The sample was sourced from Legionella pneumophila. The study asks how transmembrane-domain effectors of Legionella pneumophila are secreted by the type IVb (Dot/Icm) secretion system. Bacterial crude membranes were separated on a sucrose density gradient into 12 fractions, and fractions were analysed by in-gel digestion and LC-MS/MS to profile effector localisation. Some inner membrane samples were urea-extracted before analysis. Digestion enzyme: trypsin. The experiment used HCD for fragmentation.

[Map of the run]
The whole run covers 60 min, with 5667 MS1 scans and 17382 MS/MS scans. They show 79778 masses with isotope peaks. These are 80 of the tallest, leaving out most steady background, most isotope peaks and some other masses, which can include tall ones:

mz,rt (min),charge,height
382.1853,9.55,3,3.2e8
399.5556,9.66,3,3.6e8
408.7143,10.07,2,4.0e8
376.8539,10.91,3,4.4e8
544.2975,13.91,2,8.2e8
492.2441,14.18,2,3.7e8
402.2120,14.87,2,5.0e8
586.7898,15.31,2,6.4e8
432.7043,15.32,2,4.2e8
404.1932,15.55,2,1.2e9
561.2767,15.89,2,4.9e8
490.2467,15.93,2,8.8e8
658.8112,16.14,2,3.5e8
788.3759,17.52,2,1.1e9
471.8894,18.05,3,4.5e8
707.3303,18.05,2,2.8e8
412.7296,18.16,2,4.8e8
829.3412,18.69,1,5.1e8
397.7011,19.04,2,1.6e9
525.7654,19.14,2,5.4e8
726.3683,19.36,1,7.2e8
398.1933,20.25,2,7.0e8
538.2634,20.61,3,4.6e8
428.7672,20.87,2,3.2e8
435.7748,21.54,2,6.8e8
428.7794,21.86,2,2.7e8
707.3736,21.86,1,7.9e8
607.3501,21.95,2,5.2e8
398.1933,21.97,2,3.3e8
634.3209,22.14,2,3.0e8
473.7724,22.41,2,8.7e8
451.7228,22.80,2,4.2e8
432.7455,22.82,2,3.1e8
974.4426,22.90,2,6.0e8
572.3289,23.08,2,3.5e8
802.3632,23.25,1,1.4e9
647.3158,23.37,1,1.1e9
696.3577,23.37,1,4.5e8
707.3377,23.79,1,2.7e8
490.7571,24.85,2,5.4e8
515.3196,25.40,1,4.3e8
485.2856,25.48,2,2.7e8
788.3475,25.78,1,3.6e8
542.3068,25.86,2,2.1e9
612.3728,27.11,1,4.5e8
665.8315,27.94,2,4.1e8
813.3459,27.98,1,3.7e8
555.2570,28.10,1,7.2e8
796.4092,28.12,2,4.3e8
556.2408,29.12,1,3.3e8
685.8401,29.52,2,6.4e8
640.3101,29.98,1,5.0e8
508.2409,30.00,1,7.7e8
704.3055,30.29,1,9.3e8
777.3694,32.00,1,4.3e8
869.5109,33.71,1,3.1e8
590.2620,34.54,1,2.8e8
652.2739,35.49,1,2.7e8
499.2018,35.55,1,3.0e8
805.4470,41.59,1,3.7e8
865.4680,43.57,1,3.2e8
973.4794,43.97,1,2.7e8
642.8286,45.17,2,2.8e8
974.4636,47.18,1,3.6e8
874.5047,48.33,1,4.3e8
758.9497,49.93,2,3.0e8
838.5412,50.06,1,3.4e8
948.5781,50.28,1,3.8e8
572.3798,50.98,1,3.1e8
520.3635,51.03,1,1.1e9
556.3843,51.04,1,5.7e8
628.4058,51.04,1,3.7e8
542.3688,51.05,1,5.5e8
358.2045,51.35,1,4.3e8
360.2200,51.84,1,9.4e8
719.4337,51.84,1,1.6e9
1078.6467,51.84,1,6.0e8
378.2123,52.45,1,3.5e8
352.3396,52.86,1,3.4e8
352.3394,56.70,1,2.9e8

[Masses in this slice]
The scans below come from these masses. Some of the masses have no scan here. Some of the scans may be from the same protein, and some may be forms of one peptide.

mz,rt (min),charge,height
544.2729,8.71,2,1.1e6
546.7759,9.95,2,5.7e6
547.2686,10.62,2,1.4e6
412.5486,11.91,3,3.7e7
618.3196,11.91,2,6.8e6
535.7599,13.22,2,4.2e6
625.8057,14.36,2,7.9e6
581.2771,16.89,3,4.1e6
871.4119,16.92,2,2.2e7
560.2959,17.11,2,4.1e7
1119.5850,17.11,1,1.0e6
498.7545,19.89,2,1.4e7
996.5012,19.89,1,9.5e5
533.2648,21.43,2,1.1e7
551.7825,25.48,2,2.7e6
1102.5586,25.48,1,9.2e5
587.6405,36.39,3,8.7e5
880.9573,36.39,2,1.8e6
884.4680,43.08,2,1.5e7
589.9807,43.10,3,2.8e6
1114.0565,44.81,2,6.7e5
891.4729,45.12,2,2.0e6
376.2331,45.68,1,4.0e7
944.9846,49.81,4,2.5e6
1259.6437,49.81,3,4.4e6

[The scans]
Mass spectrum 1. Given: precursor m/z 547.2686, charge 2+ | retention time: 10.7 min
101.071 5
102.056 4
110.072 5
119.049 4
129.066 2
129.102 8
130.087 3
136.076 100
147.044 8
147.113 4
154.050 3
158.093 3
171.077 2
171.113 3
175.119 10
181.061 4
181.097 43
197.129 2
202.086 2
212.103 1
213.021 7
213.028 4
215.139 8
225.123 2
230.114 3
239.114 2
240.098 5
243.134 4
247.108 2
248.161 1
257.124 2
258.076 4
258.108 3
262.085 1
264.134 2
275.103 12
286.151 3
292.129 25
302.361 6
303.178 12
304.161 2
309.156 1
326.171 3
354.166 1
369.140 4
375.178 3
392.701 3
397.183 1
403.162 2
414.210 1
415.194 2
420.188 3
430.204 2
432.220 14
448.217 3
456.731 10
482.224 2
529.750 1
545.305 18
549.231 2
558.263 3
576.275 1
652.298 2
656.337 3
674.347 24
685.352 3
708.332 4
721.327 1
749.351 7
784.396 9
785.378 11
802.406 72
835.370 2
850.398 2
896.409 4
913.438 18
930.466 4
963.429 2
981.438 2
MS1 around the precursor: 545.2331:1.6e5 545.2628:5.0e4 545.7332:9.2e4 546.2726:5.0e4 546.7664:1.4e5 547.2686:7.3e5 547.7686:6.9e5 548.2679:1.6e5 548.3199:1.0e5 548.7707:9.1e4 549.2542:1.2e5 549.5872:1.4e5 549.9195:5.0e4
Assignment: YQQEIQ[Deamidated]QR
How sure: 0.85
Not ruled out: YQQEIQQ[Deamidated]R - 0.10
Source protein: IcmE protein (icmE, O53087)
Explained peaks (best match): imm(Y) = 136.08; y6 = 802.41; b2 = 292.13; y5 = 674.35; y4 = 545.31; y7-NH3 = 913.44; y3 = 432.22; y2 = 303.18; b2-NH3 = 275.10; y6-NH3 = 785.38; y1 = 175.12; y7-H2O++ = 456.73; y6-H2O = 784.40; internal-EI-CO = 215.14; imm(Q) = 101.07; internal-QE-H2O = 240.10; internal-EI = 243.13; imm(E) = 102.06; y7 = 930.47; internal-QE = 258.11; y6-H2O++ = 392.70; y5-H2O = 656.34; y2-NH3 = 286.15; b3 = 420.19; internal-QE-CO = 230.11; y1-NH3 = 158.09; a2 = 264.13; y3-NH3 = 415.19; internal-EI-H2O = 225.12; b4 = 549.23; internal-QQ = 257.12; b3-NH3 = 403.16; y3-H2O = 414.21

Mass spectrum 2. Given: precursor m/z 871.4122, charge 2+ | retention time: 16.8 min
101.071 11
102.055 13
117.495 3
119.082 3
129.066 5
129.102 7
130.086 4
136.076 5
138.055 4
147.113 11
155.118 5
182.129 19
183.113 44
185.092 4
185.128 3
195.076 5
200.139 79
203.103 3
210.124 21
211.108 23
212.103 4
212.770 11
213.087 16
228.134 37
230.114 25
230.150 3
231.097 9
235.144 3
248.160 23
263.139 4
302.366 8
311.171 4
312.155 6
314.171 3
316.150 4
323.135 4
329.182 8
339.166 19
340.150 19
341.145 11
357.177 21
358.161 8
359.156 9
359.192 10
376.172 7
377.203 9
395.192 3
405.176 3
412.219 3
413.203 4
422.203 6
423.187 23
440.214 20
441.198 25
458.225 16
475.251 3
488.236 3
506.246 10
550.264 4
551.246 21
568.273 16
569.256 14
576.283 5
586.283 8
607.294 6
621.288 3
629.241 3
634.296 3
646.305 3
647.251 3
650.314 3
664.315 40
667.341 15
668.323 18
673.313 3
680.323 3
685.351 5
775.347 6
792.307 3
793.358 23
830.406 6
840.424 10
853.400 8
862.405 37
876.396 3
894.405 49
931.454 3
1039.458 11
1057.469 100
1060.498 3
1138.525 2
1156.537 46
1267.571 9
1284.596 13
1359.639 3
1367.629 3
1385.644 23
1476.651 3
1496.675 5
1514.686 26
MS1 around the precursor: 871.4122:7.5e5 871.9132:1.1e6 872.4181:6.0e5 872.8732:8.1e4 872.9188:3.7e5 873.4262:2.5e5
Assignment: QVETQVYTEGTEETK
How sure: 0.99
Source protein: IcmE protein (icmE, O53087)
Explained peaks: y9 = 1057.47; a2 = 200.14; y8 = 894.41; y10 = 1156.54; y6 = 664.32; b2 = 228.13; parent-H2O++ = 862.41; y13 = 1514.69; b4-NH3 = 441.20; internal-TQ = 230.11; b2-NH3 = 211.11; y2 = 248.16; y7 = 793.36; y12 = 1385.64; b3 = 357.18; b2-H2O = 210.12; b4-H2O = 440.21; b3-H2O = 339.17; b3-NH3 = 340.15; b6-NH3 = 668.32; internal-ET-H2O = 213.09; b4 = 458.23; b5-H2O = 568.27; b6-H2O = 667.34; b5-NH3 = 569.26; y11 = 1284.60; imm(E) = 102.06; a1 = 101.07; internal-ETQ-H2O = 341.15; y1 = 147.11; y9-H2O = 1039.46; y3-H2O = 359.19; y4 = 506.25; internal-ET = 231.10; y3 = 377.20; internal-ETQ = 359.16; y11-NH3 = 1267.57; b5 = 586.28; a3 = 329.18; y1-H2O = 129.10; y5 = 607.29; y7-H2O = 775.35; b7-H2O = 830.41; imm(Y) = 136.08; b6 = 685.35; y13-H2O = 1496.68; internal-TQ-H2O = 212.10; y1-NH3 = 130.09; internal-VY = 263.14; y6-H2O = 646.31; y2-H2O = 230.15; y8-H2O = 876.40; b9-H2O = 1060.50; internal-VY-CO = 235.14; y4-H2O = 488.24; b13-H2O = 1476.65; y12-H2O = 1367.63; internal-ET-CO = 203.10; b8-H2O = 931.45; y10-H2O = 1138.53

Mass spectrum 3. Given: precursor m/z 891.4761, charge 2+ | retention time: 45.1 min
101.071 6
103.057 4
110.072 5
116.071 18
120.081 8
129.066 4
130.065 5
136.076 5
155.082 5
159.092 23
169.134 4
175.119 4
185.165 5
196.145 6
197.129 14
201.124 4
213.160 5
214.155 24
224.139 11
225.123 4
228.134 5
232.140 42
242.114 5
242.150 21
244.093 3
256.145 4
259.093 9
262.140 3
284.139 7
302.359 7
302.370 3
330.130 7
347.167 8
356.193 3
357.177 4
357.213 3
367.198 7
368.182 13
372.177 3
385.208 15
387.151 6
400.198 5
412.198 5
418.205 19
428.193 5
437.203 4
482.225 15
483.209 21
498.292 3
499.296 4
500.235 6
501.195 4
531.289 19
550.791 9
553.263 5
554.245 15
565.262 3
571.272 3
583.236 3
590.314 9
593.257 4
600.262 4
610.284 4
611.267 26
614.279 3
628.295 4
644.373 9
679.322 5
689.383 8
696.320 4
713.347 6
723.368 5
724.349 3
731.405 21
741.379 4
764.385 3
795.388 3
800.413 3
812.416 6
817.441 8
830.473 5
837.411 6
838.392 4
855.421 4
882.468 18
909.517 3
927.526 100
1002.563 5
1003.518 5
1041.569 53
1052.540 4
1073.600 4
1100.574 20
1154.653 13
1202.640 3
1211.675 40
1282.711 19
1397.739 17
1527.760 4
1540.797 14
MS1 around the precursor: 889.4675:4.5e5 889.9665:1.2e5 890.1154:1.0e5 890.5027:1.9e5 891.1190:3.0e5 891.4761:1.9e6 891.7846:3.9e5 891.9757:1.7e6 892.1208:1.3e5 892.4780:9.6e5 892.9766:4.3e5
Assignment: QLE[Methyl]DAGLNPVSIIADGR
How sure: 0.90
Source protein: IcmE protein (icmE, O53087)
Explained peaks: y9 = 927.53; y10 = 1041.57; y2 = 232.14; y12 = 1211.68; b6-NH3 = 611.27; a2 = 214.16; b2 = 242.15; b4-NH3 = 483.21; y7 = 731.41; y4 = 418.21; y5 = 531.29; y13 = 1282.71; parent-H2O++ = 882.47; y14 = 1397.74; b4-H2O = 482.23; b3 = 385.21; b5-NH3 = 554.25; internal-PV = 197.13; y15 = 1540.80; b3-NH3 = 368.18; y11 = 1154.65; b2-H2O = 224.14; internal-E[Methyl]D = 259.09; y6 = 644.37; y3 = 347.17; b3-H2O = 367.20; internal-E[Methyl]DA = 330.13; b8-H2O = 837.41; internal-E[Methyl]DAG = 387.15; a1 = 101.07; b4 = 500.24; b5-H2O = 553.26; internal-LN = 228.13; b7-H2O = 723.37; y4-H2O = 400.20; y8 = 830.47; b6 = 628.30; b2-NH3 = 225.12; y1 = 175.12; b6-H2O = 610.28; b8-NH3 = 838.39; internal-SI = 201.12; internal-PV-CO = 169.13; b8 = 855.42; internal-AG = 129.07; internal-DAGL = 357.18; b7 = 741.38; b7-NH3 = 724.35; b5 = 571.27; internal-AGLN = 356.19; internal-DAG = 244.09; a3 = 357.21; internal-LE[Methyl]D = 372.18; y9-H2O = 909.52

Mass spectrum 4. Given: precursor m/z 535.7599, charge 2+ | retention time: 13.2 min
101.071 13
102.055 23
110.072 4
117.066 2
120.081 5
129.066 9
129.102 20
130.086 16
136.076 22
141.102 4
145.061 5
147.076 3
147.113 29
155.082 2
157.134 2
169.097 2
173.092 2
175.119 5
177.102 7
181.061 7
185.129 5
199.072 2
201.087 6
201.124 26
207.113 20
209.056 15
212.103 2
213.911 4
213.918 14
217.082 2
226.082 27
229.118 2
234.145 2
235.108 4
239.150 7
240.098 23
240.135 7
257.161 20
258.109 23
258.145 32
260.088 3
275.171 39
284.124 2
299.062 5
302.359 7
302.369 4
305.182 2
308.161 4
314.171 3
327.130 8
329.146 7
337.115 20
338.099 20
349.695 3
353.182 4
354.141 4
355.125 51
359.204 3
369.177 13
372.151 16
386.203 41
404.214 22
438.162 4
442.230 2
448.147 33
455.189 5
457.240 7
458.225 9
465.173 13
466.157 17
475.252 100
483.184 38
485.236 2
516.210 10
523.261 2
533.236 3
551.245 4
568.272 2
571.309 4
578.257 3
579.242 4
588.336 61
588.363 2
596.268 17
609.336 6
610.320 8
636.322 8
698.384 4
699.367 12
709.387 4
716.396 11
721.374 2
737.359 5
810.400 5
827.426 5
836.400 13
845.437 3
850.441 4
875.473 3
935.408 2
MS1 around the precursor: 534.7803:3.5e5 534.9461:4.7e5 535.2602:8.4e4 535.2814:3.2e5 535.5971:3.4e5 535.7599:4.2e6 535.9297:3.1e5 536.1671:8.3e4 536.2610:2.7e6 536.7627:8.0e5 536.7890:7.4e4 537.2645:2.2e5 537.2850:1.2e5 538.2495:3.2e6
Assignment: [Gln->pyro-Glu]-QNEQLAEQK
How sure: 0.99
Source protein: IcmE protein (icmE, O53087)
Explained peaks: y4 = 475.25; y5 = 588.34; b3 = 355.13; y3-H2O = 386.20; y2 = 275.17; b4 = 483.18; y2-NH3 = 258.15; y1 = 147.11; b2 = 226.08; internal-EQ = 258.11; internal-EQ-H2O = 240.10; imm(E) = 102.06; y3 = 404.21; b3-H2O = 337.12; b3-NH3 = 338.10; y1-H2O = 129.10; y2-H2O = 257.16; b4-NH3 = 466.16; b5 = 596.27; y1-NH3 = 130.09; internal-NEQ = 372.15; b2-NH3 = 209.06; imm(Q) = 101.07; b4-H2O = 465.17; y6-NH3 = 699.37; y6 = 716.40; y4-NH3 = 458.23; a3 = 327.13; y4-H2O = 457.24; internal-AEQ = 329.15; internal-AE = 201.09; a4 = 455.19; internal-LA = 185.13; y7-H2O = 827.43; internal-NEQ-H2O = 354.14; y6-H2O = 698.38; b5-NH3 = 579.24; y5-NH3 = 571.31; internal-LAE = 314.17; y6-H2O++ = 349.70; y7 = 845.44; b5-H2O = 578.26; internal-NEQL = 485.24; internal-EQLA = 442.23; internal-LA-CO = 157.13; a5 = 568.27; internal-AE-CO = 173.09

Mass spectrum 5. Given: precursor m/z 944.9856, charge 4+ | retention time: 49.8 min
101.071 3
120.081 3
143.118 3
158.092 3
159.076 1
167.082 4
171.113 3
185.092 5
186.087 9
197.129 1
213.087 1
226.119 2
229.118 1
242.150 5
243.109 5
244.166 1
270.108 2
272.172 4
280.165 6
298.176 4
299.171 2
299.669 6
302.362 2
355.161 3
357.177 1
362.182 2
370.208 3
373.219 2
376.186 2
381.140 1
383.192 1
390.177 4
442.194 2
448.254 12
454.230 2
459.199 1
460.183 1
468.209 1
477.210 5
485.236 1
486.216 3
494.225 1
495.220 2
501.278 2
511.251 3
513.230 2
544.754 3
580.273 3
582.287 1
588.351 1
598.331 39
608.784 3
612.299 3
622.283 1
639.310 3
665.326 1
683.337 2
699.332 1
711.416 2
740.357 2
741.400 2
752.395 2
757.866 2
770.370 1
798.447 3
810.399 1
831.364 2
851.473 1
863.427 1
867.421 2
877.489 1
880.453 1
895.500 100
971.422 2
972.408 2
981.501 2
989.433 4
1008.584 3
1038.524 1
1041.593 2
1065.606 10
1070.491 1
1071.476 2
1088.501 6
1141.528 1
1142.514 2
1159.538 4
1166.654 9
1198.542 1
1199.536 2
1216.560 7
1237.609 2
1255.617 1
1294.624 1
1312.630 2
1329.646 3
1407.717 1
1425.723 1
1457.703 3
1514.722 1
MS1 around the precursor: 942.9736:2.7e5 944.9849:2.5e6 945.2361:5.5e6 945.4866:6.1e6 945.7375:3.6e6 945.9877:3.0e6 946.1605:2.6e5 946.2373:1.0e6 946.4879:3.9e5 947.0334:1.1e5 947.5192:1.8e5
Assignment: NAGFSPQESAVAGLQGPDLQQLDSSITGIPSIPGATPR
How sure: 0.99
Source protein: IcmE protein (icmE, O53087)
Explained peaks: y9 = 895.50; y6 = 598.33; y9++ = 448.25; y11 = 1065.61; y12 = 1166.65; b2 = 186.09; b13 = 1216.56; y6++ = 299.67; internal-IPS-H2O = 280.17; b11 = 1088.50; b3 = 243.11; b5 = 477.21; internal-LQ = 242.15; internal-SP = 185.09; b4 = 390.18; b12 = 1159.54; internal-IPS = 298.18; internal-SP-H2O = 167.08; b10 = 989.43; y2 = 272.17; internal-PQE = 355.16; y10 = 1008.58; a2 = 158.09; internal-AV-CO = 143.12; b14 = 1329.65; b15 = 1457.70; y8 = 798.45; internal-LQQ = 370.21; internal-AV = 171.11; imm(F) = 120.08; imm(Q) = 101.07; internal-PQESAV = 612.30; b11-NH3 = 1071.48; internal-GLQ = 299.17; b13-NH3 = 1199.54; y5 = 501.28; y3 = 373.22; a4 = 362.18; b12-NH3 = 1142.51; internal-SPQE = 442.19; y7 = 711.42; b8 = 831.36; internal-GPD = 270.11; b10-NH3 = 972.41; b10-H2O = 971.42; internal-PQESA = 513.23; internal-PDLQ = 454.23; internal-PQ = 226.12; y9-H2O = 877.49; internal-DL = 229.12; b5-NH3 = 460.18; b11-H2O = 1070.49; b5-H2O = 459.20; b13-H2O = 1198.54; internal-GPDL = 383.19; internal-DLQQ = 485.24; b12-H2O = 1141.53; internal-DLQ = 357.18; internal-SA = 159.08; internal-PDLQQ = 582.29; internal-PD = 213.09; b16 = 1514.72

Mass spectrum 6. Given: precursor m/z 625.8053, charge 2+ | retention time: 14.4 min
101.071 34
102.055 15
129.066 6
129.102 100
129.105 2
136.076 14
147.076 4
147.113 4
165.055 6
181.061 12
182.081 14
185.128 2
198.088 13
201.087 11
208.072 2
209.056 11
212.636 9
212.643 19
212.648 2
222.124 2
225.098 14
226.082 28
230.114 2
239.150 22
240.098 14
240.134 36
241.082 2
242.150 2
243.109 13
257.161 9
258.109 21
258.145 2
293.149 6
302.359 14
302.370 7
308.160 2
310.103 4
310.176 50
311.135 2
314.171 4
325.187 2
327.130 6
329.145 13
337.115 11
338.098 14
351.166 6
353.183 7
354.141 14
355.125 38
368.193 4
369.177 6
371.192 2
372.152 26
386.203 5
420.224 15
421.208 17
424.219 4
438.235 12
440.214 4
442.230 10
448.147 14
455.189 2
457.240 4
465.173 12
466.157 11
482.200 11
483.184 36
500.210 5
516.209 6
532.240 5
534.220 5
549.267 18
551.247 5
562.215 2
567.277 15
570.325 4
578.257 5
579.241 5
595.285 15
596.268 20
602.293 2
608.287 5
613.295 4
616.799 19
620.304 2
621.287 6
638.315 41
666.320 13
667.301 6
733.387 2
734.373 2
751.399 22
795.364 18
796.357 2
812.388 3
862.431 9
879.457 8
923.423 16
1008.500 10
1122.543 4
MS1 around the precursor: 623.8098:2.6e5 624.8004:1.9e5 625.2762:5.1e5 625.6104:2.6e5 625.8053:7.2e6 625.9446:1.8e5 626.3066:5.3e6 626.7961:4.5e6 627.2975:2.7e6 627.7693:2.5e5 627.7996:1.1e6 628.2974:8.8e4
Assignment: QNEQLAEQKY
How sure: 0.99
Source protein: IcmE protein (icmE, O53087)
Explained peaks: y2 = 310.18; y5 = 638.32; b3-NH3 = 355.13; b4-NH3 = 483.18; a1 = 101.07; b2-NH3 = 226.08; b3 = 372.15; y6 = 751.40; internal-EQ = 258.11; b5-NH3 = 596.27; parent-H2O++ = 616.80; b7-H2O = 795.36; y4-H2O = 549.27; y3-NH3 = 421.21; b8-H2O = 923.42; b5-H2O = 595.29; imm(E) = 102.06; y4 = 567.28; y3-H2O = 420.22; internal-EQ-H2O = 240.10; b3-H2O = 354.14; b2-H2O = 225.10; y1 = 182.08; imm(Y) = 136.08; internal-AEQ = 329.15; b6-H2O = 666.32; b2 = 243.11; y3 = 438.24; internal-AE = 201.09; b4-H2O = 482.20; y8 = 1008.50; internal-EQLA = 442.23; internal-QK = 257.16; y7-NH3 = 862.43; y7 = 879.46; internal-EQL-H2O = 353.18; b6-NH3 = 667.30; y5-NH3 = 621.29; y2-NH3 = 293.15; b4 = 500.21; internal-EQK = 386.20; b5 = 613.30; y9 = 1122.54; internal-LAE = 314.17; internal-EQK-H2O = 368.19; internal-AEQK = 457.24; internal-QL = 242.15; internal-AEQ-H2O = 311.14; internal-EQL = 371.19; y5-H2O = 620.30; y6-NH3 = 734.37; internal-EQ-CO = 230.11; y6-H2O = 733.39; internal-LA = 185.13

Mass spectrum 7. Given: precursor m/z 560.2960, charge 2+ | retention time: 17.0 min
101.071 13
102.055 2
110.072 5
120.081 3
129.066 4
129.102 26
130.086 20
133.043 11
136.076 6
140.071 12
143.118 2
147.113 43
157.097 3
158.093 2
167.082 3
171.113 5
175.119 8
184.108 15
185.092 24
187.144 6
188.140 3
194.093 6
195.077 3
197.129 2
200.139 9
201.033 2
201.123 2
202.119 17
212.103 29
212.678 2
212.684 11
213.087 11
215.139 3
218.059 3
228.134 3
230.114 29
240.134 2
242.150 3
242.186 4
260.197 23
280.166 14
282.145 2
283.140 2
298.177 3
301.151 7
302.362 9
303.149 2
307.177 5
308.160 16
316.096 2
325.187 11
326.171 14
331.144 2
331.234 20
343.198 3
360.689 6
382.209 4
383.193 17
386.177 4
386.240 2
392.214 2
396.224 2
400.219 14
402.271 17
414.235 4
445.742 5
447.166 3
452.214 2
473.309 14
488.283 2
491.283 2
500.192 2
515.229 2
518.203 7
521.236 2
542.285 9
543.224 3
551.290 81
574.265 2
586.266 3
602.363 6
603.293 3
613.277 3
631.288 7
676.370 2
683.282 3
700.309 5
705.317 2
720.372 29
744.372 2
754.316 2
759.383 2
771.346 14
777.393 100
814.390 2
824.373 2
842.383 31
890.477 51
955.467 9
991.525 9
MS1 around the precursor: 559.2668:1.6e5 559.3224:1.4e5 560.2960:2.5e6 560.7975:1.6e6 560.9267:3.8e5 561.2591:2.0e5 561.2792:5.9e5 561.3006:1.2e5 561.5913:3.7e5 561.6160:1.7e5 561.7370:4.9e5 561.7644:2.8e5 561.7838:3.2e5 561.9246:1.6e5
Assignment: QTLGC[Carbamidomethyl]SAAALK
How sure: 0.99
Source protein: IcmE protein (icmE, O53087)
Explained peaks: y8 = 777.39; parent-H2O++ = 551.29; y9 = 890.48; y1 = 147.11; b9-H2O = 842.38; b2-H2O = 212.10; y7 = 720.37; b2 = 230.11; y1-H2O = 129.10; y2 = 260.20; y1-NH3 = 130.09; y3 = 331.23; a2 = 202.12; b4-NH3 = 383.19; y4 = 402.27; b8-H2O = 771.35; b4 = 400.22; b3-NH3 = 326.17; y5 = 473.31; a1 = 101.07; b3-H2O = 325.19; b2-NH3 = 213.09; imm(C(cam)) = 133.04; y10 = 991.53; b10-H2O = 955.47; internal-SAAA = 301.15; y7++ = 360.69; internal-TL-CO = 187.14; internal-LG = 171.11; y9++ = 445.74; b7-H2O = 700.31; y2-H2O = 242.19; b4-H2O = 382.21; internal-GC[Carbamidomethyl] = 218.06; b5-NH3 = 543.22; b3 = 343.20; internal-TL = 215.14; internal-LGC[Carbamidomethyl] = 331.14; y8-H2O = 759.38; internal-LG-CO = 143.12; internal-TL-H2O = 197.13

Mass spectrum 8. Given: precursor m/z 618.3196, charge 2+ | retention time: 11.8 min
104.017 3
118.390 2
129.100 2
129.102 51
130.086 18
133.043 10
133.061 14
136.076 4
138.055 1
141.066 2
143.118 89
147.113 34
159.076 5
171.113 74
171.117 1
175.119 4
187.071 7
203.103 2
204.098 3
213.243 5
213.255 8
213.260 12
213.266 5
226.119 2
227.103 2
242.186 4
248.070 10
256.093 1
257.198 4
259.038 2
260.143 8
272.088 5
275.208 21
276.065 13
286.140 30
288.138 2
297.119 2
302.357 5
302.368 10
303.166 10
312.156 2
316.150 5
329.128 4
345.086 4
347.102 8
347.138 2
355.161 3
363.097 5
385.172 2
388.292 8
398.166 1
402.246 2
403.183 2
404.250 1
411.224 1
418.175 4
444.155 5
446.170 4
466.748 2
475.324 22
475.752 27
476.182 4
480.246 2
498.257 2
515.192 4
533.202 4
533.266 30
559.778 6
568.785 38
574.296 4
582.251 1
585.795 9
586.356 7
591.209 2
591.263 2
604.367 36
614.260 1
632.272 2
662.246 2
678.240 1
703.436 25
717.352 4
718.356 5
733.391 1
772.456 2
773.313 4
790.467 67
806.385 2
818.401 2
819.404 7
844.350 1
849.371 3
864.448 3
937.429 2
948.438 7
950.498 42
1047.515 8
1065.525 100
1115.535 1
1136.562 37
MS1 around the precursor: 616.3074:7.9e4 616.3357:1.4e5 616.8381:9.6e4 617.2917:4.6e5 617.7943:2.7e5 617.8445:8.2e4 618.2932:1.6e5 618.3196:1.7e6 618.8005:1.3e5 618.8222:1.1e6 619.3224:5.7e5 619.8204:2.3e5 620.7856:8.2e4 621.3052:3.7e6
Assignment: VADC[Carbamidomethyl]SVESLKK
How sure: 0.99
Source protein: IcmE protein (icmE, O53087)
Explained peaks: y9 = 1065.53; a2 = 143.12; b2 = 171.11; y7 = 790.47; y1-H2O = 129.10; y8 = 950.50; y10++ = 568.79; y10 = 1136.56; y5 = 604.37; y1 = 147.11; b3 = 286.14; y9++ = 533.27; y8++ = 475.75; y6 = 703.44; y4 = 475.32; y2 = 275.21; y1-NH3 = 130.09; internal-DC[Carbamidomethyl] = 276.07; imm(C(cam)) = 133.04; internal-C[Carbamidomethyl]S = 248.07; y3 = 388.29; internal-ADC[Carbamidomethyl] = 347.10; y9-H2O = 1047.52; internal-AD = 187.07; y5-H2O = 586.36; y10-H2O++ = 559.78; internal-AD-CO = 159.08; internal-SVE = 316.15; internal-DC[Carbamidomethyl]S = 363.10; b5-H2O = 515.19; y2-H2O = 257.20; internal-C[Carbamidomethyl]SV-H2O = 329.13; a4 = 418.18; internal-LK = 242.19; b4 = 446.17; internal-C[Carbamidomethyl]SVE = 476.18; b5 = 533.20; internal-DC[Carbamidomethyl]S-H2O = 345.09; internal-SVES = 403.18; b6 = 632.27; y7-H2O = 772.46; internal-C[Carbamidomethyl]SV = 347.14; y8-H2O++ = 466.75; b6-H2O = 614.26

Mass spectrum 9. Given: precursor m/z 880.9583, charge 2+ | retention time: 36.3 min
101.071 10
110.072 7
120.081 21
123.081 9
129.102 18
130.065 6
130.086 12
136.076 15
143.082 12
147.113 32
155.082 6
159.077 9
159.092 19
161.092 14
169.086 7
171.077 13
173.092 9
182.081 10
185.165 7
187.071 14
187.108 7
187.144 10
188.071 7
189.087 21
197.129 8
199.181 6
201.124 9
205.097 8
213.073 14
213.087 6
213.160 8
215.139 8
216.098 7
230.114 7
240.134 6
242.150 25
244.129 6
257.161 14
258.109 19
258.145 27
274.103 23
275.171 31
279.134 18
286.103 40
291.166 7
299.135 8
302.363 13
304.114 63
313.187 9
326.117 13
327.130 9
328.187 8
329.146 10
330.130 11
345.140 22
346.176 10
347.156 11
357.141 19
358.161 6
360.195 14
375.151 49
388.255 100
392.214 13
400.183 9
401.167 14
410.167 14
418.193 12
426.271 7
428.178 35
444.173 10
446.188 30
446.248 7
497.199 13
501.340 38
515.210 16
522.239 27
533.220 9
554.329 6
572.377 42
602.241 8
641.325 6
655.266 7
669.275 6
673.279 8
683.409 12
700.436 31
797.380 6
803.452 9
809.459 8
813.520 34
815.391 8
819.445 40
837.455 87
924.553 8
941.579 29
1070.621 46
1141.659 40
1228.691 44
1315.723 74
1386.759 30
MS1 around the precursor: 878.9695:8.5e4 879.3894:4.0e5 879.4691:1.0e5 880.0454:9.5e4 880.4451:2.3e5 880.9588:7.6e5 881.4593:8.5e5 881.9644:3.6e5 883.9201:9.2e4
Assignment: TSDAASSAEQLQAILQK
How sure: 0.99
Source protein: IcmE protein (icmE, O53087)
Explained peaks: y3 = 388.26; y12 = 1315.72; b3 = 304.11; b4 = 375.15; y9 = 1070.62; y11 = 1228.69; y5 = 572.38; y10 = 1141.66; b3-H2O = 286.10; y4 = 501.34; b5-H2O = 428.18; y7 = 813.52; y1 = 147.11; y6 = 700.44; y2 = 275.17; b5 = 446.19; y13 = 1386.76; y8 = 941.58; y2-NH3 = 258.15; internal-QL = 242.15; internal-SDA = 274.10; internal-SDAA = 345.14; b2 = 189.09; b4-H2O = 357.14; internal-EQ = 258.11; y1-H2O = 129.10; b6-H2O = 515.21; internal-DA = 187.07; y2-H2O = 257.16; a2 = 161.09; b2-H2O = 171.08; y6-NH3 = 683.41; y1-NH3 = 130.09; a5 = 418.19; internal-AA = 143.08; a4 = 347.16; imm(Q) = 101.07; internal-AEQ = 329.15; internal-LQA = 313.19; internal-AS = 159.08; b6 = 533.22; y8-NH3 = 924.55; b7-H2O = 602.24; b8-H2O = 673.28; internal-LQAI = 426.27; internal-AAS = 230.11

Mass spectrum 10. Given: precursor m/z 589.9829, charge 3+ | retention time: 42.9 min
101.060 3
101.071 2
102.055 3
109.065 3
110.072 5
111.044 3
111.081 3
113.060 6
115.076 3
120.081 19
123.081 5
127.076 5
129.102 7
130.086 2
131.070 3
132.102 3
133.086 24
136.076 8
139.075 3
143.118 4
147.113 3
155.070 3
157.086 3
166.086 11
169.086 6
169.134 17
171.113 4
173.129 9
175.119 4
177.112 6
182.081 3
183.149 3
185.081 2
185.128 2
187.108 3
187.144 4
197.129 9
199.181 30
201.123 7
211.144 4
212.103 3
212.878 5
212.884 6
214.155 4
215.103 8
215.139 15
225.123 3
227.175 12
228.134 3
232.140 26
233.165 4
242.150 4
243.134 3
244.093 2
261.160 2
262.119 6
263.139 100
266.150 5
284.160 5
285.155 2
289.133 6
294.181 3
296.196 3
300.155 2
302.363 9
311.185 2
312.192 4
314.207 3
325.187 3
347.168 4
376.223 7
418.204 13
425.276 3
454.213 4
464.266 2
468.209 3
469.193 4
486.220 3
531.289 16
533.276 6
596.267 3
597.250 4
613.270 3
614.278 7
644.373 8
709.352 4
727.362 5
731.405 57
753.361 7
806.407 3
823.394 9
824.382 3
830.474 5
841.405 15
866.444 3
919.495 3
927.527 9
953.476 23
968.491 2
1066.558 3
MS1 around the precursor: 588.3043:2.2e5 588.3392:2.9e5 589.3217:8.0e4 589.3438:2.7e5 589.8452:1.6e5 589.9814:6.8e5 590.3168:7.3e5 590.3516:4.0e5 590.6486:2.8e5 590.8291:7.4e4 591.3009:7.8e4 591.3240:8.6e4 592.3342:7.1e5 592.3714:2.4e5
Against scan 3, the neutral mass is about 14.01 Da lighter. Shared peaks include scan 3's y2, y3, y4, y5, y6, y7, y8 and y9. Shifted by that mass: scan 3's b4 to 486.22, b6 to 614.28, b7 to 727.36, b8 to 841.41.
Assignment: QLEDAGLNPVSIIADGR
How sure: 0.99
Source protein: IcmE protein (icmE, O53087)
Explained peaks: y7 = 731.41; y2 = 232.14; y5 = 531.29; b8 = 841.41; y4 = 418.20; b8-H2O = 823.39; y9 = 927.53; y6 = 644.37; b6 = 614.28; y5++ = 266.15; b7 = 727.36; y8 = 830.47; internal-PVS = 284.16; b2 = 242.15; b4-NH3 = 469.19; y3 = 347.17; b6-NH3 = 597.25; y1 = 175.12; a2 = 214.16; b7-H2O = 709.35; internal-SII-H2O = 296.20; b8-NH3 = 824.38; b6-H2O = 596.27; imm(E) = 102.06; b4-H2O = 468.21; internal-SII = 314.21; b2-NH3 = 225.12; b4 = 486.22; internal-LNP = 325.19; internal-IAD = 300.16; internal-DAG = 244.09; a1 = 101.07; internal-GLN = 285.16; y9++ = 464.27

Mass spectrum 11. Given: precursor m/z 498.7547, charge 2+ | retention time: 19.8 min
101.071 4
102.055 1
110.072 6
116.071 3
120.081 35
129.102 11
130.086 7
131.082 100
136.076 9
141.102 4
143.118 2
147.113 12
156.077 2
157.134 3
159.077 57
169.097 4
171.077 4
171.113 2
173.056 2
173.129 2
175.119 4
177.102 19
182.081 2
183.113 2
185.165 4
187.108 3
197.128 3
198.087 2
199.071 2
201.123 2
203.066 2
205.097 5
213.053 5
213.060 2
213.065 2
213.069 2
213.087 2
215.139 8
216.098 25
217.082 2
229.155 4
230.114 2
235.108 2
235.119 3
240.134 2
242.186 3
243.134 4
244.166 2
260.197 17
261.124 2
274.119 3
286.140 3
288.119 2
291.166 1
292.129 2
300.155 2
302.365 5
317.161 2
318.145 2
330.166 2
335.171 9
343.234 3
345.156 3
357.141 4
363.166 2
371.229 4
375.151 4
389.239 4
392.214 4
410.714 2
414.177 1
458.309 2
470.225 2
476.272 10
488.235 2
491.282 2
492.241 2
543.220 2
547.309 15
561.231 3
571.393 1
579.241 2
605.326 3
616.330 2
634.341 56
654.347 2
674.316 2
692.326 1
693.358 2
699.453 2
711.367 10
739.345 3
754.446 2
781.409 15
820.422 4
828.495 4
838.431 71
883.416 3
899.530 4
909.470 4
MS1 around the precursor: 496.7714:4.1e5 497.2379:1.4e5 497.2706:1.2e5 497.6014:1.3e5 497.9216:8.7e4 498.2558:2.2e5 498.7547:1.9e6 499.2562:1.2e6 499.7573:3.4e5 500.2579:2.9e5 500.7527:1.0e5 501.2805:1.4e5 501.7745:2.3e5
Assignment: SAGFSASELK
How sure: 0.99
Source protein: IcmE protein (icmE, O53087)
Explained peaks: a2 = 131.08; y8 = 838.43; b2 = 159.08; y6 = 634.34; imm(F) = 120.08; b3 = 216.10; internal-GF-CO = 177.10; y2 = 260.20; y5 = 547.31; y7 = 781.41; y1 = 147.11; y1-H2O = 129.10; y4 = 476.27; a4 = 335.17; internal-EL-CO = 215.14; y1-NH3 = 130.09; internal-GF = 205.10; internal-SASE = 375.15; y3-H2O = 371.23; internal-EL = 243.13; y3 = 389.24; y8-H2O = 820.42; y9 = 909.47; b4-H2O = 345.16; internal-GFS-H2O = 274.12; y2-H2O = 242.19; internal-GFS = 292.13; internal-SE = 217.08; internal-SEL = 330.17; internal-ASE = 288.12; y8-H2O++ = 410.71; y6-H2O = 616.33; b3-H2O = 198.09; internal-FS = 235.11; b4 = 363.17; internal-SE-H2O = 199.07; imm(E) = 102.06

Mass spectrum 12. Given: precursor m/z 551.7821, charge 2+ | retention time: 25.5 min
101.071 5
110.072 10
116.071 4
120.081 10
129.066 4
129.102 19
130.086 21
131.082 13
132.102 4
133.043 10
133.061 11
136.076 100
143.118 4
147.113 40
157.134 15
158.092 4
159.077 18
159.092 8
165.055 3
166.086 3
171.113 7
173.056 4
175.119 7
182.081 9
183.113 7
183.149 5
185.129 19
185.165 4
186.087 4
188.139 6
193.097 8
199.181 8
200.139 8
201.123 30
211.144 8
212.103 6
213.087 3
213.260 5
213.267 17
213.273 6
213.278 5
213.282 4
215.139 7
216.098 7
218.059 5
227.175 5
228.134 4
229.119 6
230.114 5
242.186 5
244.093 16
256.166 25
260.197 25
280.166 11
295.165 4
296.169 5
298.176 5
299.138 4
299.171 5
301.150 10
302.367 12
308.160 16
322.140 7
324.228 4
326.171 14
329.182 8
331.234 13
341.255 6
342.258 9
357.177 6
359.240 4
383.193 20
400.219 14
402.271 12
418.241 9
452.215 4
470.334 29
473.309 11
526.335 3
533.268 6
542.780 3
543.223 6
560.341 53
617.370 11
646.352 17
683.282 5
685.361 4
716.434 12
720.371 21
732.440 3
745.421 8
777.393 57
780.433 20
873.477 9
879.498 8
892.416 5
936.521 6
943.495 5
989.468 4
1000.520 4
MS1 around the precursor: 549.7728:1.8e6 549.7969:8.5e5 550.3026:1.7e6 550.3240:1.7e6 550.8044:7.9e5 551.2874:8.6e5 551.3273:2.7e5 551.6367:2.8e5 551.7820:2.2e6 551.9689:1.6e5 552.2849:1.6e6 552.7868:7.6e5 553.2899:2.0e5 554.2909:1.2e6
Compared with scan 7, the neutral mass is about 17.03 Da lighter. The peaks in common include scan 7's y1, y2, y3, y4, y5, y7 and y8. Shifted by that mass: scan 7's b2 to 213.09, b3 to 326.17, b4 to 383.19.
Assignment: [Gln->pyro-Glu]-QTLGC[Carbamidomethyl]SAAALK
How sure: 0.99
Source protein: IcmE protein (icmE, O53087)
Explained peaks: y8 = 777.39; y6 = 560.34; y1 = 147.11; internal-AAL = 256.17; y2 = 260.20; y1-NH3 = 130.09; y7 = 720.37; b4 = 383.19; y1-H2O = 129.10; b3-H2O = 308.16; b3 = 326.17; y3 = 331.23; y4 = 402.27; y5 = 473.31; internal-SAAA = 301.15; imm(C(cam)) = 133.04; internal-SAA-H2O = 212.10; b5 = 543.22; b7-H2O = 683.28; a3 = 298.18; imm(Q) = 101.07; internal-SAA = 230.11; y2-H2O = 242.19; b2 = 213.09; parent-H2O++ = 542.78

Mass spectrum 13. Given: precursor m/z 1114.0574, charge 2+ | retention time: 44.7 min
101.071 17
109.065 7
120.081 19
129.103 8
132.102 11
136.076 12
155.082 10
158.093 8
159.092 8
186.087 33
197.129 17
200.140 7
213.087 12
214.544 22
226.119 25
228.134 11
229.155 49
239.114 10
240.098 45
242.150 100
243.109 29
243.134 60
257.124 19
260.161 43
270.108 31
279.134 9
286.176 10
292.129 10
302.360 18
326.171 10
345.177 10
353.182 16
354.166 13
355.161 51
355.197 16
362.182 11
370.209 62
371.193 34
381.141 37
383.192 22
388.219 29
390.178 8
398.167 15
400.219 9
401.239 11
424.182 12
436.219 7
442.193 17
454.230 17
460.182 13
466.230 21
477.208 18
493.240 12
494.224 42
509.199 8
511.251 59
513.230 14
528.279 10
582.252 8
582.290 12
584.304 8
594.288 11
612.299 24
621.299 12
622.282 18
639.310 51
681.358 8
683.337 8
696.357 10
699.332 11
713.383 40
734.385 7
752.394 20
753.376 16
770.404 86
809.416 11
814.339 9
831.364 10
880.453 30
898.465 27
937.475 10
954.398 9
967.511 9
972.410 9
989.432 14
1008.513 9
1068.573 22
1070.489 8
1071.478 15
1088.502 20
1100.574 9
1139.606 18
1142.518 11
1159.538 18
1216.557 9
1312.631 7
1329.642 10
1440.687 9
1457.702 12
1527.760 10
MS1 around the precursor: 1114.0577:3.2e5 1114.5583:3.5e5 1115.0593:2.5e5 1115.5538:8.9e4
Compared with scan 5, this peptide measures about 1549.81 Da lighter. The peaks in common include that scan's b5, b8, b10, b11, b12, b13, b14 and b15.
Assignment: NAGFSPQESAVAGLQGPDLQQL
How sure: 0.99
Source protein: IcmE protein (icmE, O53087)
Explained peaks: y2-H2O = 242.15; y7 = 770.40; y3-H2O = 370.21; y2-NH3 = 243.13; internal-PQE = 355.16; y2 = 260.16; y6 = 713.38; y3-NH3 = 371.19; b2 = 186.09; internal-GPD = 270.11; y8-H2O = 880.45; b3 = 243.11; y3 = 388.22; y8 = 898.47; internal-PQESAV = 612.30; y10 = 1068.57; internal-GPDL = 383.19; b11 = 1088.50; y7-H2O = 752.39; imm(F) = 120.08; b5 = 477.21; y11 = 1139.61; b12 = 1159.54; imm(Q) = 101.07; internal-PDLQ = 454.23; internal-SPQE = 442.19; y7-NH3 = 753.38; b11-NH3 = 1071.48; internal-QGPD = 398.17; b10 = 989.43; internal-PQESA = 513.23; b5-NH3 = 460.18; internal-PDLQQ = 582.29; b15 = 1457.70; a4 = 362.18; b12-NH3 = 1142.52; y1 = 132.10; internal-VAG = 228.13; internal-GFS = 292.13; b14 = 1329.64; internal-PDL = 326.17; b8 = 831.36; y6-NH3 = 696.36; b13 = 1216.56; b15-NH3 = 1440.69; b10-NH3 = 972.41; b8-NH3 = 814.34; a2 = 158.09; b4 = 390.18; b11-H2O = 1070.49

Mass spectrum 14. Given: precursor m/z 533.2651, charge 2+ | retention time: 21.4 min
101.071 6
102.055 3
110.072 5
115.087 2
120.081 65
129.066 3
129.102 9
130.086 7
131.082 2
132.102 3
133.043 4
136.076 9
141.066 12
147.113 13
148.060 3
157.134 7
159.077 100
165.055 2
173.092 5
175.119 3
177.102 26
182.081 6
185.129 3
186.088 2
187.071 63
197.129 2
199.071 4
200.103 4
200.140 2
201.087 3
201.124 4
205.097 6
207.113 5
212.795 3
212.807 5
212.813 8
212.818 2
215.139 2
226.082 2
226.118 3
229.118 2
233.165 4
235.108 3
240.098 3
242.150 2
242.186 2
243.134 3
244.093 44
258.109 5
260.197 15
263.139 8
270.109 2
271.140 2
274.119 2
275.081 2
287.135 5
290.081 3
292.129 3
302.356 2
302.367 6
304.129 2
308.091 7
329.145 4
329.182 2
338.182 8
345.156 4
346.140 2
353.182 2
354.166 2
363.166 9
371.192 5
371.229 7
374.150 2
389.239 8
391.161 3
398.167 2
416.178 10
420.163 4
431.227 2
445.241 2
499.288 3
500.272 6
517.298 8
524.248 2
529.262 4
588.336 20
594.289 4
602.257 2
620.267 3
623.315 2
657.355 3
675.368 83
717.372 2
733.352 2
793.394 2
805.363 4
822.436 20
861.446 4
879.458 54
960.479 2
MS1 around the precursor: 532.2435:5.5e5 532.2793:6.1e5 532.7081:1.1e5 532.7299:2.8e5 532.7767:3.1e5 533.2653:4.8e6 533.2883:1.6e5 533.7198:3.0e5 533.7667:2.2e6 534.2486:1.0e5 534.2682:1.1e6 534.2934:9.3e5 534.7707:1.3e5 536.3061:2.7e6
Assignment: DAGFSAQELK
How sure: 0.99
Source protein: IcmE protein (icmE, O53087)
Explained peaks: a2 = 159.08; y6 = 675.37; imm(F) = 120.08; b2 = 187.07; y8 = 879.46; b3 = 244.09; internal-GF-CO = 177.10; y5 = 588.34; y7 = 822.44; y2 = 260.20; y1 = 147.11; internal-SAQE = 416.18; a4 = 363.17; y1-H2O = 129.10; y3 = 389.24; y4 = 517.30; y3-H2O = 371.23; y1-NH3 = 130.09; internal-GF = 205.10; imm(Q) = 101.07; y4-NH3 = 500.27; internal-QE = 258.11; internal-FS-CO = 207.11; internal-SAQ = 287.14; internal-QEL = 371.19; internal-AQ = 200.10; y8-H2O = 861.45; internal-AQE = 329.15; internal-FS = 235.11; internal-QE-H2O = 240.10; internal-EL = 243.13; y4-H2O = 499.29; internal-AG = 129.07; y6-H2O = 657.36; internal-GFS = 292.13; b4 = 391.16; imm(E) = 102.06; internal-GFS-H2O = 274.12; y8-H2O++ = 431.23; y2-H2O = 242.19; b3-H2O = 226.08; y6-H2O++ = 329.18; internal-QEL-H2O = 353.18; internal-EL-CO = 215.14

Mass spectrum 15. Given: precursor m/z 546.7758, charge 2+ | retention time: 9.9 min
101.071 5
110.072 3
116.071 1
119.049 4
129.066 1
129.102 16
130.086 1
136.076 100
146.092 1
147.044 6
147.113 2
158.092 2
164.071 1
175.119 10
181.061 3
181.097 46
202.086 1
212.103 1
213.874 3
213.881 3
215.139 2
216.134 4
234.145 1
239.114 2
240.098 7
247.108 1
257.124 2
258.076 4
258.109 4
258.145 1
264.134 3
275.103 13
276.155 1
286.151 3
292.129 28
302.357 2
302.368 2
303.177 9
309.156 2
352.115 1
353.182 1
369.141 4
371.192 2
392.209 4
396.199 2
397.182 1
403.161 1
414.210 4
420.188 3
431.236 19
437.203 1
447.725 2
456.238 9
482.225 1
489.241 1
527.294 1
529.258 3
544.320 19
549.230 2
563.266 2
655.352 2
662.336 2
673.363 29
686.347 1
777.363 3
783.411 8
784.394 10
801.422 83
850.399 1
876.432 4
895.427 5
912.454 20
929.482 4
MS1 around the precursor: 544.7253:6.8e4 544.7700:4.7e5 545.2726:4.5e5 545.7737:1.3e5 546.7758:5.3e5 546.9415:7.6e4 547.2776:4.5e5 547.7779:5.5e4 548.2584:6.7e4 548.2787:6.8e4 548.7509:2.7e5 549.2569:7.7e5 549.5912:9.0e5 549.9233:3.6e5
Against scan 1, this peptide measures about 0.99 Da lighter. Shared peaks include scan 1's b2, b3, b4, y1 and y2. Shifted by that mass: scan 1's y3 to 431.24, y4 to 544.32, y5 to 673.36, y6 to 801.42, y7 to 929.48.
Assignment: YQQEIQQR
How sure: 0.99
Source protein: IcmE protein (icmE, O53087)
Explained peaks: imm(Y) = 136.08; y6 = 801.42; y5 = 673.36; b2 = 292.13; y7-NH3 = 912.45; y4 = 544.32; y3 = 431.24; b2-NH3 = 275.10; y1 = 175.12; y6-NH3 = 784.39; y2 = 303.18; y7-H2O++ = 456.24; y6-H2O = 783.41; internal-QE-H2O = 240.10; imm(Q) = 101.07; y3-NH3 = 414.21; y6-H2O++ = 392.21; internal-QE = 258.11; y7 = 929.48; b3 = 420.19; y2-NH3 = 286.15; a2 = 264.13; internal-QEI = 371.19; b4 = 549.23; y5-H2O = 655.35; internal-QQ = 257.12; y1-NH3 = 158.09; b3-NH3 = 403.16; internal-QEI-H2O = 353.18; y4-NH3 = 527.29

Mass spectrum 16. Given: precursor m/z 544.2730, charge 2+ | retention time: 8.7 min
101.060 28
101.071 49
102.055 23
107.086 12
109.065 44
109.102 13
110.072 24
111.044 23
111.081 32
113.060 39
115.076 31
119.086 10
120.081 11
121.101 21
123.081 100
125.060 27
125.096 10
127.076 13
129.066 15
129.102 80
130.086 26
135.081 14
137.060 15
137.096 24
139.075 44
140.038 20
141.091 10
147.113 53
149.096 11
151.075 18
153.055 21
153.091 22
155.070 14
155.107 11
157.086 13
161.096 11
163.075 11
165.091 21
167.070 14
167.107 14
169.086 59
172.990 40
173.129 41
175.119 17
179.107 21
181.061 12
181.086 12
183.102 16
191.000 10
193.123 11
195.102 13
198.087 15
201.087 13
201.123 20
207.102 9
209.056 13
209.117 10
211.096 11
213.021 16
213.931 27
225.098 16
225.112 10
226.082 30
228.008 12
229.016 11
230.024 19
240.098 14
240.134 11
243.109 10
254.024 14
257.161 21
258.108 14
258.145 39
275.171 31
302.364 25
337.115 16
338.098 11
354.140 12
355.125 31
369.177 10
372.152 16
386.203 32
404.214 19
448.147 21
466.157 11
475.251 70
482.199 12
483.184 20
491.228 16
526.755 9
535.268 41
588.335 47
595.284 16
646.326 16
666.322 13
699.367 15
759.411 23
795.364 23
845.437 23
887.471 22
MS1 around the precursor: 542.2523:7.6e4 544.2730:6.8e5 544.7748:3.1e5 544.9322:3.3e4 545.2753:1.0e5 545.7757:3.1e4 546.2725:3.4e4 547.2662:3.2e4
Compared with scan 4, this peptide measures about 17.03 Da heavier. The peaks in common include that scan's y1, y2, y3, y4, y5 and y7. Shifted by that mass: scan 4's b2 to 243.11, b3 to 372.15.
Assignment: QNEQLAEQK
How sure: 0.99
Source protein: IcmE protein (icmE, O53087)
Explained peaks: y1-H2O = 129.10; y4 = 475.25; y1 = 147.11; a1 = 101.07; y5 = 588.34; parent-H2O++ = 535.27; y2-NH3 = 258.15; y3-H2O = 386.20; b3-NH3 = 355.13; y2 = 275.17; b2-NH3 = 226.08; y1-NH3 = 130.09; y7 = 845.44; b7-H2O = 795.36; imm(E) = 102.06; y2-H2O = 257.16; b4-NH3 = 483.18; y3 = 404.21; b3 = 372.15; b5-H2O = 595.28; b2-H2O = 225.10; y6-NH3 = 699.37; b6-H2O = 666.32; b4-H2O = 482.20; b3-H2O = 354.14; b2 = 243.11

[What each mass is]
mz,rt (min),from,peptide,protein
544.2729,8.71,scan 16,QNEQLAEQK,icmE
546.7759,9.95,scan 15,YQQEIQQR,icmE
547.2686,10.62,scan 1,YQQEIQ[Deamidated]QR (site uncertain),icmE
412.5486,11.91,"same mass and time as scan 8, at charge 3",VADC[Carbamidomethyl]SVESLKK,icmE
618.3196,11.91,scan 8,VADC[Carbamidomethyl]SVESLKK,icmE
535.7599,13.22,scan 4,[Gln->pyro-Glu]-QNEQLAEQK,icmE
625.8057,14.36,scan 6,QNEQLAEQKY,icmE
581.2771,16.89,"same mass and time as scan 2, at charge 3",QVETQVYTEGTEETK,icmE
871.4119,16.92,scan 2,QVETQVYTEGTEETK,icmE
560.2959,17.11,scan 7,QTLGC[Carbamidomethyl]SAAALK,icmE
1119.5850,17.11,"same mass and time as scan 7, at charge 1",QTLGC[Carbamidomethyl]SAAALK,icmE
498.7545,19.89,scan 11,SAGFSASELK,icmE
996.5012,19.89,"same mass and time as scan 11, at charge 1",SAGFSASELK,icmE
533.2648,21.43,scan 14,DAGFSAQELK,icmE
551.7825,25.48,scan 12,[Gln->pyro-Glu]-QTLGC[Carbamidomethyl]SAAALK,icmE
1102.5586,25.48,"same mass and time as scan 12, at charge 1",[Gln->pyro-Glu]-QTLGC[Carbamidomethyl]SAAALK,icmE
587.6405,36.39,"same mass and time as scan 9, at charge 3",TSDAASSAEQLQAILQK,icmE
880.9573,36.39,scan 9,TSDAASSAEQLQAILQK,icmE
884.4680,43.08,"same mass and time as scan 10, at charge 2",QLEDAGLNPVSIIADGR,icmE
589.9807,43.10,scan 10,QLEDAGLNPVSIIADGR,icmE
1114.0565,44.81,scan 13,NAGFSPQESAVAGLQGPDLQQL,icmE
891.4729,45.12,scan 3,QLE[Methyl]DAGLNPVSIIADGR,icmE
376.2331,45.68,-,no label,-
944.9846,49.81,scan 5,NAGFSPQESAVAGLQGPDLQQLDSSITGIPSIPGATPR,icmE
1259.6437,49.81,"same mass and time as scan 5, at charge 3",NAGFSPQESAVAGLQGPDLQQLDSSITGIPSIPGATPR,icmE

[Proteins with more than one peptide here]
- Scans 1, 2, 3, 4, 5, 6, 7, 8, 9, 10, 11, 12, 13, 14, 15 and 16: 12 peptides of IcmE protein (icmE, O53087). These scans cover residues 503-530, 543-553, 594-603, 694-703, 724-761, 764-797 and 814-828 of its 1048 residues.